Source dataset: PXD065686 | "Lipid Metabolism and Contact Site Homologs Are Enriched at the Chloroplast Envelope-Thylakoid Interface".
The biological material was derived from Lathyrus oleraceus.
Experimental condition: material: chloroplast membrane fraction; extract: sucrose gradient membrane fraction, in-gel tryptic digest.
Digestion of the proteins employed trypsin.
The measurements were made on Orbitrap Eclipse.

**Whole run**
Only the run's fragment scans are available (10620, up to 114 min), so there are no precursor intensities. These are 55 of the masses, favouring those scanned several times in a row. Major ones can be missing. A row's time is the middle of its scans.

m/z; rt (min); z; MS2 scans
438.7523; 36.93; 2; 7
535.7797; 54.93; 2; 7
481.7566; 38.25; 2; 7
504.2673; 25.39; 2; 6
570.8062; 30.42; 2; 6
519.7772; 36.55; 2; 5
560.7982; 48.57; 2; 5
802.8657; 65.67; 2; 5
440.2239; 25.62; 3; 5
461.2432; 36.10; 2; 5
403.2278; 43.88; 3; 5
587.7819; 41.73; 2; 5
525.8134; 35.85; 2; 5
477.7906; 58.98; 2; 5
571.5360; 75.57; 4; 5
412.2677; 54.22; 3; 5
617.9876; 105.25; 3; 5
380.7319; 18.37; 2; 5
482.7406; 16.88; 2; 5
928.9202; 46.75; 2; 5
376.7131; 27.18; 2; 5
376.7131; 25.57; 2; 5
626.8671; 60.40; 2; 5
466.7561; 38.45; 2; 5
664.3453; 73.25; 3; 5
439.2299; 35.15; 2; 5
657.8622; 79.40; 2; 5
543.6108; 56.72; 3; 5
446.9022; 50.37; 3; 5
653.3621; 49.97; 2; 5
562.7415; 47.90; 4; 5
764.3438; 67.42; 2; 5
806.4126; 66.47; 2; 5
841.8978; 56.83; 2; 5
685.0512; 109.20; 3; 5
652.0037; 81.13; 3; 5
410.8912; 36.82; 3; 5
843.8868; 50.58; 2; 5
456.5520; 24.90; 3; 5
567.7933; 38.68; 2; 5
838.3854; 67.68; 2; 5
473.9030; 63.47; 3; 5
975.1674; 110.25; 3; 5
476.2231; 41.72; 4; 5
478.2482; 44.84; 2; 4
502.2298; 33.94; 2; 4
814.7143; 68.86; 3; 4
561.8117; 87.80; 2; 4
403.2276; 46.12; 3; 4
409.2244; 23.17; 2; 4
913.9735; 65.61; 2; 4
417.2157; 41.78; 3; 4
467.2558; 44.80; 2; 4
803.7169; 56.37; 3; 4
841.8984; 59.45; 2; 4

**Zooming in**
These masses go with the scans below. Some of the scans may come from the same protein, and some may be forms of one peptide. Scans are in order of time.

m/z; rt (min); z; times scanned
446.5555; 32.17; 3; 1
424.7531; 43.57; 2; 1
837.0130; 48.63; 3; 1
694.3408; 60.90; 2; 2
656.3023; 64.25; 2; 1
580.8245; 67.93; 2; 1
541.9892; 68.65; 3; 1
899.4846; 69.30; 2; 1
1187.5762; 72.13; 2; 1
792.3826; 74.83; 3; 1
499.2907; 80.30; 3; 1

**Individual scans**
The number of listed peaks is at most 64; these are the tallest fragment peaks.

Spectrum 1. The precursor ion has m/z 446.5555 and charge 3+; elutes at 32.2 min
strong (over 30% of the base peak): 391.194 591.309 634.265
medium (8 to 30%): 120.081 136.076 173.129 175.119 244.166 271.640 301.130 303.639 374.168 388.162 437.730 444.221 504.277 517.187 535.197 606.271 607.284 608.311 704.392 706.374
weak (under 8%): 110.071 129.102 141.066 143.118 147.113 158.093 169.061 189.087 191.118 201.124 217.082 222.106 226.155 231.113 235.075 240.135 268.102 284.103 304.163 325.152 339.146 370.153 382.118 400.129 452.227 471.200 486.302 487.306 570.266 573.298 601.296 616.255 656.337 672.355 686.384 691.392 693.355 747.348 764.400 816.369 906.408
Peaks accounted for:
ion	m/z
y1 +R	175.119
y2 +E	304.163
y3 +S	391.194
y4 +I	504.277
y5 +S	591.309
y6 +L	704.392
b2 +YH	301.130
b3 +S	388.162
b4 +M[Oxidation]	535.197
b4^2	268.102
b5 +V	634.265
b6 +L	747.348
y1-17	158.093
y3-17	374.168
y5-18	573.298
y6-18	686.384
b3-18	370.153
b4-64	471.200
b4-18	517.187
b5-64	570.266
b5-18	616.255
b7-18	816.369
a5	606.271
internal LS-28	173.129
internal SE-28	189.087
internal LS	201.124
internal SE	217.082
internal SM[Oxidation]	235.075
imm(H)	110.071
imm(Y)	136.076
Rank 1: YHSM[Oxidation]VLSISER - high

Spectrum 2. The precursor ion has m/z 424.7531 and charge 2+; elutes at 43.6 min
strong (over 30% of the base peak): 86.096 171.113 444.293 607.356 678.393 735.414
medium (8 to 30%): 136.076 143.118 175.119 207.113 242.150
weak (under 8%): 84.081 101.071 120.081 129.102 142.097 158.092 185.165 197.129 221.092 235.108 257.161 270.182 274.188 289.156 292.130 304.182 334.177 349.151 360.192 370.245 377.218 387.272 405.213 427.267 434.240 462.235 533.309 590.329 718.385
Peaks accounted for:
ion	m/z
y1 +R	175.119
y2 +V	274.188
y3 +L	387.272
y4 +G	444.293
y5 +Y	607.356
y5^2	304.182
y6 +A	678.393
y7 +G	735.414
b2 +LG	171.113
b3 +A	242.150
b4 +Y	405.213
b5 +G	462.235
y1-17	158.092
y2-17	257.161
y3-17	370.245
y4-17	427.267
y5-17	590.329
y7-17	718.385
a2	143.118
a4	377.218
a5	434.240
internal AY-28	207.113
internal YG	221.092
internal AY	235.108
internal GLV	270.182
internal GAY	292.130
internal YGL	334.177
internal GAYG	349.151
imm(L/I)	86.096
imm(Y)	136.076
Rank 1: LGAYGLVR - high

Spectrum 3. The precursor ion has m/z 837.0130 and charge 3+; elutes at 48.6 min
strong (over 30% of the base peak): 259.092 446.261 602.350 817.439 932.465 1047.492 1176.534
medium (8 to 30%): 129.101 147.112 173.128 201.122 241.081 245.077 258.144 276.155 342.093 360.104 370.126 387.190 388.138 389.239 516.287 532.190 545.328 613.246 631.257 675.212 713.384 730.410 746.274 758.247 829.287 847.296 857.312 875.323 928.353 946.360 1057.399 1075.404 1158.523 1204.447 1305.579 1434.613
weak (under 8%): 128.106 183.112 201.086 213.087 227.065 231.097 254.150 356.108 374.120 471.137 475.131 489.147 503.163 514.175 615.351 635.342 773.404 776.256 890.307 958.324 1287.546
Peaks accounted for:
ion	m/z
y1 +K	147.112
y2 +E	276.155
y3 +L	389.239
y4 +G	446.261
y5 +V	545.328
y6 +G	602.350
y7 +Q	730.410
y8 +S	817.439
y9 +D	932.465
y10 +D	1047.492
y11 +E	1176.534
y12 +E	1305.579
y13 +E	1434.613
b2 +VT	201.122
b4 +AD	387.190
b6 +DE	631.257
b8 +DE	875.323
b9 +A	946.360
b10 +E	1075.404
b11 +E	1204.447
y1-18	129.101
y2-18	258.144
y7-17	713.384
y11-18	1158.523
b2-18	183.112
b3-18	254.150
b6-18	613.246
b8-18	857.312
b9-18	928.353
b10-18	1057.399
a2	173.128
internal EA	201.086
internal DE-18	227.065
internal EE-28	231.097
internal EE-18	241.081
internal DE	245.077
internal EE	259.092
internal DDE-18	342.093
internal EDE-18	356.108
internal DDE	360.104
internal EDE	374.120
internal DDED	475.131
internal DEDE	489.147
internal EEED	503.163
Rank 1: VTADDEDEAEEEEDDSQGVGLEK - high

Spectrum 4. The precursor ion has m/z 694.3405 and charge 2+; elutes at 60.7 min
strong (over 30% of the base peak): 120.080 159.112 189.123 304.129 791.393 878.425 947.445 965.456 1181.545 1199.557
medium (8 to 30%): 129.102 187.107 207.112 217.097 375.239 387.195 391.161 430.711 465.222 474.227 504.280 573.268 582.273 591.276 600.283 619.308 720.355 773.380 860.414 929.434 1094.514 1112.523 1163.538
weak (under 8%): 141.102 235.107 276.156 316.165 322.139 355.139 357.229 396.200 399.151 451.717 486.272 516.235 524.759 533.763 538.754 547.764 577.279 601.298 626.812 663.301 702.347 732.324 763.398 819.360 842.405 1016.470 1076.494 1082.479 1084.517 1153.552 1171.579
Peaks accounted for:
ion	m/z
y2 +VA	189.123
y3 +S	276.156
b3 +KFV	375.239
b4 +E	504.280
b5 +D	619.308
b6 +T	720.355
b7 +A	791.393
b7^2	396.200
b8 +S	878.425
b9 +S	965.456
b10 +F	1112.523
b11 +S	1199.557
b11^2	600.283
b3-18	357.229
b4-18	486.272
b5-18	601.298
b6-18	702.347
b7-18	773.380
b7-18^2	387.195
b8-18	860.414
b8-18^2	430.711
b9-18	947.445
b9-18^2	474.227
b10-18	1094.514
b10-18^2	547.764
b11-18	1181.545
b11-18^2	591.276
a7	763.398
internal SV-28	159.112
internal SV	187.107
internal SF-28	207.112
internal SF-18	217.097
internal SF	235.107
internal SSF-18	304.129
internal SSF	322.139
imm(F)	120.080
Rank 1: KFVEDTASSFSVA - fairly high; else KVFEDTASSFSVA - very low
Two adjacent residues could be the other way round.

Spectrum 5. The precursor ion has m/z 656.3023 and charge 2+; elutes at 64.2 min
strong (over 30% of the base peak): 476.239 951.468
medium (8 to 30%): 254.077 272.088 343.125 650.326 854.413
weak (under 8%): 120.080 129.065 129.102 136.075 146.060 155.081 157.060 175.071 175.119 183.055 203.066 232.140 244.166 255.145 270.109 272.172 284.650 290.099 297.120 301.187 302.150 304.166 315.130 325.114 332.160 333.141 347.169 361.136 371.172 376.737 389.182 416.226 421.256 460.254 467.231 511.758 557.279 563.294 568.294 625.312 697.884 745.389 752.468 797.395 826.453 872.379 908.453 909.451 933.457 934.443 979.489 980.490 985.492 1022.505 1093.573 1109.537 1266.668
Peaks accounted for: nothing assigned
Rank 1: unknown

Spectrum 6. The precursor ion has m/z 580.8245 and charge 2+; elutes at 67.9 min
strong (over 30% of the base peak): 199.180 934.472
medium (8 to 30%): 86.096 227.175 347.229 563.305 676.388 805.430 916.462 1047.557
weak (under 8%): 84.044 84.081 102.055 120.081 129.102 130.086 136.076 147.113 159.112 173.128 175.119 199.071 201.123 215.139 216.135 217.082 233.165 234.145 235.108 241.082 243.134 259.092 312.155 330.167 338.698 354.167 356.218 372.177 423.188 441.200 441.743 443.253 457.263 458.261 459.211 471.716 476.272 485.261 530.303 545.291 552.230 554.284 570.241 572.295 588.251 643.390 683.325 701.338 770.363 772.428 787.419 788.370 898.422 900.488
Peaks accounted for:
ion	m/z
y1 +K	147.113
y2 +S	234.145
y3 +L	347.229
y4 +E	476.272
y5 +S	563.305
y6 +L	676.388
y6^2	338.698
y7 +E	805.430
y8 +E	934.472
y9 +I	1047.557
b2 +LI	227.175
b3 +E	356.218
b4 +E	485.261
y1-18	129.102
y1-17	130.086
y2-18	216.135
y4-18	458.261
y5-18	545.291
y7-18	787.419
y8-18	916.462
a2	199.180
a4	457.263
internal LS-28	173.128
internal SE-18	199.071
internal LS	201.123
internal IE-28	215.139
internal SE	217.082
internal EE-18	241.082
internal IE	243.134
internal EE	259.092
internal ELS-18	312.155
internal ELS	330.167
internal IEE-18	354.167
internal IEE	372.177
internal LSEL	443.253
internal EELS	459.211
imm(E-18)	84.044
imm(K-17)	84.081
imm(L/I)	86.096
imm(E)	102.055
Rank 1: LIEELSELSK - high

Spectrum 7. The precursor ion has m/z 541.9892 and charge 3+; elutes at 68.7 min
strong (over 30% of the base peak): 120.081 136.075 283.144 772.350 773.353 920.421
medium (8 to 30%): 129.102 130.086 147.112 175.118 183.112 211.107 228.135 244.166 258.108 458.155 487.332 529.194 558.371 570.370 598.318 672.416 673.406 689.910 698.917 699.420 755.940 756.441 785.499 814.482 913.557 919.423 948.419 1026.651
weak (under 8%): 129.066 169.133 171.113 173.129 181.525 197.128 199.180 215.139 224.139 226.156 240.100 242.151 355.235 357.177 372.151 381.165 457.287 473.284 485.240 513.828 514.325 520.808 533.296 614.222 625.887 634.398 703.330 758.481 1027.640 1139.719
Peaks accounted for:
ion	m/z
y1 +K	147.112
y4 +ALR	487.332
y5 +A	558.371
y6 +N	672.416
y7 +I	785.499
y8 +Q	913.557
y8^2	457.287
y9 +L	1026.651
y9^2	513.828
y10 +L	1139.719
y10^2	570.370
y11^2 +Q	634.398
y12^2 +E	698.917
y13^2 +N	755.940
b2 +LN	228.135
b3 +E	357.177
b4 +Q	485.240
b5 +L	598.318
y1-18	129.102
y1-17	130.086
y11-17^2	625.887
y12-18^2	689.910
b2-17	211.107
internal QLL	355.235
internal NEQ	372.151
y9^2+i	514.325
y12^2+i	699.420
y13^2+i	756.441
Rank 1: LNEQLLQINAALRK - high

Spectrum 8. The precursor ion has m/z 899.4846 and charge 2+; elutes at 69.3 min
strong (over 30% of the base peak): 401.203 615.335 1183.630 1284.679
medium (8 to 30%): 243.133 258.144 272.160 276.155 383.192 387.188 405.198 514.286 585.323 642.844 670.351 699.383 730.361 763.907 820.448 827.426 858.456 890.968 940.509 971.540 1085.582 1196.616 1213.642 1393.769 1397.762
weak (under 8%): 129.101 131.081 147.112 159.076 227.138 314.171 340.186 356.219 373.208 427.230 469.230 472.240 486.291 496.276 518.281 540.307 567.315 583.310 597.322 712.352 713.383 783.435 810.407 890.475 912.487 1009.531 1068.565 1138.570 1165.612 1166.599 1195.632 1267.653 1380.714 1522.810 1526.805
Peaks accounted for:
ion	m/z
y1 +K	147.112
y2 +E	276.155
y3 +E	405.198
y4 +I	518.281
y5 +P	615.335
y6 +D	730.361
y7 +K	858.456
y8 +I	971.540
y9 +N	1085.582
y10 +Q	1213.642
y11 +A	1284.679
y11^2	642.844
y12 +L	1397.762
y12^2	699.383
y13 +E	1526.805
y13^2	763.907
y14^2 +L	820.448
b2 +SA	159.076
b3 +L	272.160
b4 +E	401.203
b5 +L	514.286
b6 +A	585.323
b7 +Q	713.383
b8 +N	827.426
b9 +I	940.509
b11 +KD	1183.630
b13 +PI	1393.769
b14 +E	1522.810
y1-18	129.101
y2-18	258.144
y3-18	387.188
y5-18	597.322
y6-18	712.352
y9-17	1068.565
y10-18	1195.632
y10-17	1196.616
y11-17	1267.653
b4-18	383.192
b5-18	496.276
b6-18	567.315
b11-18	1165.612
b11-17	1166.599
b11-18^2	583.310
a2	131.081
a4	373.208
a5	486.291
p-18^2	890.475
p-17^2	890.968
internal LE	243.133
internal ALE	314.171
internal PIE	340.186
internal LEL	356.219
internal LAQN	427.230
internal PIEE	469.230
Rank 1: SALELAQNIKDPIEEK - high

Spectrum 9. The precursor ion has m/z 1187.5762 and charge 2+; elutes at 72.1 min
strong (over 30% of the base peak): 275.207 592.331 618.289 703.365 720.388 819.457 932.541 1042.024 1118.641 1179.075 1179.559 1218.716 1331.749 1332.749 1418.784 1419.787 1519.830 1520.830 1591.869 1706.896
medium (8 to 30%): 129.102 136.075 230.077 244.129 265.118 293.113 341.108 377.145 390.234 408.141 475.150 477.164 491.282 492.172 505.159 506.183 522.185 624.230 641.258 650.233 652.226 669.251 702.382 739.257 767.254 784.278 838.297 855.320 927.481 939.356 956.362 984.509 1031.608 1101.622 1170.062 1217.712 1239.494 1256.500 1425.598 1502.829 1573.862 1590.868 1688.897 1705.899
Peaks accounted for:
ion	m/z
y2 +KK	275.207
y3 +D	390.234
y4 +T	491.282
y5 +T	592.331
y6 +Q	720.388
y7 +V	819.457
y8 +L	932.541
y9 +V	1031.608
y10 +S	1118.641
y11 +V	1217.712
y12 +N	1331.749
y13 +S	1418.784
y14 +T	1519.830
y15 +A	1590.868
y16 +D	1705.899
b2 +YE	293.113
b3 +D	408.141
b4 +N	522.185
b5 +F	669.251
b6 +D	784.278
b7 +A	855.320
b8 +T	956.362
b11 +SNV	1256.500
y1-18	129.102
y6-18	702.382
y6-17	703.365
y10-17	1101.622
b4-17	505.159
b5-17	652.226
b6-17	767.254
a2	265.118
a5	641.258
internal DN	230.077
internal DK	244.129
internal DNF	377.145
internal DNFD	492.172
imm(Y)	136.075
y11+i	1218.716
y12+i	1332.749
y13+i	1419.787
y14+i	1520.830
y15+i	1591.869
Rank 1: YEDNFDATSNVSVLVQTTDKK - high

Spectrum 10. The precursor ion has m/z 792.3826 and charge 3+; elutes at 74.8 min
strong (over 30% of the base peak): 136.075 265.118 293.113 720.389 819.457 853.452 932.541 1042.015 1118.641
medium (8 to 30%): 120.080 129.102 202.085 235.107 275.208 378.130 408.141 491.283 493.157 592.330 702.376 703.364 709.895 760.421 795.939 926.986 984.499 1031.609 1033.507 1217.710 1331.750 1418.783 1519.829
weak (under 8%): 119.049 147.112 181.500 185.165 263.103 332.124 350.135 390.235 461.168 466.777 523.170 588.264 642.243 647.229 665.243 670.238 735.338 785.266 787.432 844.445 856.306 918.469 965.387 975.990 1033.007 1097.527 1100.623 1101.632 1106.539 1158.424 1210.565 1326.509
Against scan 9, this peptide measures about 0.99 Da heavier. Recurring here: that scan's y7, y8, y9, y10, y11, y12, y13 and y14. Shifted by that mass: that scan's b4 to 523.170, b5 to 670.238, b6 to 785.266, b7 to 856.306.
Peaks accounted for:
ion	m/z
y1 +K	147.112
y2 +K	275.208
y3 +D	390.235
y4 +T	491.283
y5 +T	592.330
y6 +Q	720.389
y7 +V	819.457
y8 +L	932.541
y8^2	466.777
y9 +V	1031.609
y10 +S	1118.641
y11 +V	1217.710
y12 +N	1331.750
y13 +S	1418.783
y13^2	709.895
y14 +T	1519.829
y14^2	760.421
y15^2 +A	795.939
y16^2 +D	853.452
y17^2 +F	926.986
y18^2 +N[Deamidated]	984.499
y19^2 +D	1042.015
y20^2 +E	1106.539
b2 +YE	293.113
b3 +D	408.141
b4 +N[Deamidated]	523.170
b5 +F	670.238
b6 +D	785.266
b7 +A	856.306
b10 +TSN	1158.424
y1-18	129.102
y6-18	702.376
y6-17	703.364
y10-18	1100.623
y15-17^2	787.432
y16-18^2	844.445
y17-17^2	918.469
y18-17^2	975.990
y19-18^2	1033.007
y19-17^2	1033.507
y20-18^2	1097.527
b12-18	1326.509
a2	265.118
a5	642.243
internal N[Deamidated]F-28	235.107
internal N[Deamidated]F	263.103
internal DN[Deamidated]F	378.130
internal DN[Deamidated]FD	493.157
imm(F)	120.080
imm(Y)	136.075
y10-18+i	1101.632
Rank 1: YEDN[Deamidated]FDATSNVSVLVQTTDKK - high

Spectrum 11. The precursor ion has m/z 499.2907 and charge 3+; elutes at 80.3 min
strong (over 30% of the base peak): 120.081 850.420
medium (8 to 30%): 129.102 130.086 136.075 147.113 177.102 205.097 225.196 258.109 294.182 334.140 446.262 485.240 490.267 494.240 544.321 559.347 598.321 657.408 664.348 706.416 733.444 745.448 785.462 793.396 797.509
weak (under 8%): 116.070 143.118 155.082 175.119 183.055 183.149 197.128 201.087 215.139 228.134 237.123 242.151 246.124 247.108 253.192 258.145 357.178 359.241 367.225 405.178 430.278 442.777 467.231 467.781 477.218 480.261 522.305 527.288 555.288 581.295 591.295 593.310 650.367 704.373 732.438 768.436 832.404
Relative to scan 7, this peptide measures about 128.10 Da lighter. Recurring here: scan 7's b2, b3, b4 and b5. Moved by the same mass: that scan's y4 to 359.241 (y3 here), y5 to 430.278 (y4 here), y6 to 544.321 (y5 here), y7 to 657.408 (y6 here), y8 to 785.462 (y7 here).
Peaks accounted for:
ion	m/z
y1 +R	175.119
y3 +AL	359.241
y4 +A	430.278
y5 +N	544.321
y6 +I	657.408
y7 +Q	785.462
b2 +LN	228.134
b3 +E	357.178
b4 +Q	485.240
b5 +L	598.321
y7-17	768.436
b4-18	467.231
b5-17	581.295
Rank 1: LNEQLLQINAALR - high

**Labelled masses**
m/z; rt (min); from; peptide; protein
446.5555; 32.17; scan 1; YHSM[Oxidation]VLSISER; Protein FLUORESCENT IN BLUE LIGHT, chloroplastic (A0A9D5AX20)
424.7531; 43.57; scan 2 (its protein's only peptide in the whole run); LGAYGLVR; ndhD (rests on one peptide)
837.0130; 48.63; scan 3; VTADDEDEAEEEEDDSQGVGLEK; Chloroplast protein import component Toc159 (Q9LKR1)
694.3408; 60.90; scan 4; KFVEDTASSFSVA; PSBP
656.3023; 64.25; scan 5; no label; -
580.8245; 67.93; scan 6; LIEELSELSK; Chaperone protein dnaJ A6 (A0A9D4WQT0)
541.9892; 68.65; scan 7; LNEQLLQINAALRK; Protein FLUORESCENT IN BLUE LIGHT, chloroplastic (A0A9D5AX20)
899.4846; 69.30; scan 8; SALELAQNIKDPIEEK; Protein FLUORESCENT IN BLUE LIGHT, chloroplastic (A0A9D5AX20)
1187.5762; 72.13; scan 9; YEDNFDATSNVSVLVQTTDKK; PSBP
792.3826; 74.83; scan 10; YEDN[Deamidated]FDATSNVSVLVQTTDKK; PSBP
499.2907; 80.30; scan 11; LNEQLLQINAALR; Protein FLUORESCENT IN BLUE LIGHT, chloroplastic (A0A9D5AX20)

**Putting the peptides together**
- Scans 1, 7, 8 and 11: 4 peptides of Protein FLUORESCENT IN BLUE LIGHT, chloroplastic (KIW84_045689, A0A9D5AX20). These scans cover residues 139-152, 212-227 and 249-259 of its 300 residues.
- Scans 4, 9 and 10: 2 peptides of Oxygen-evolving enhancer protein 2, chloroplastic (PSBP, P16059). These scans cover residues 122-142 and 247-259 of its 259 residues.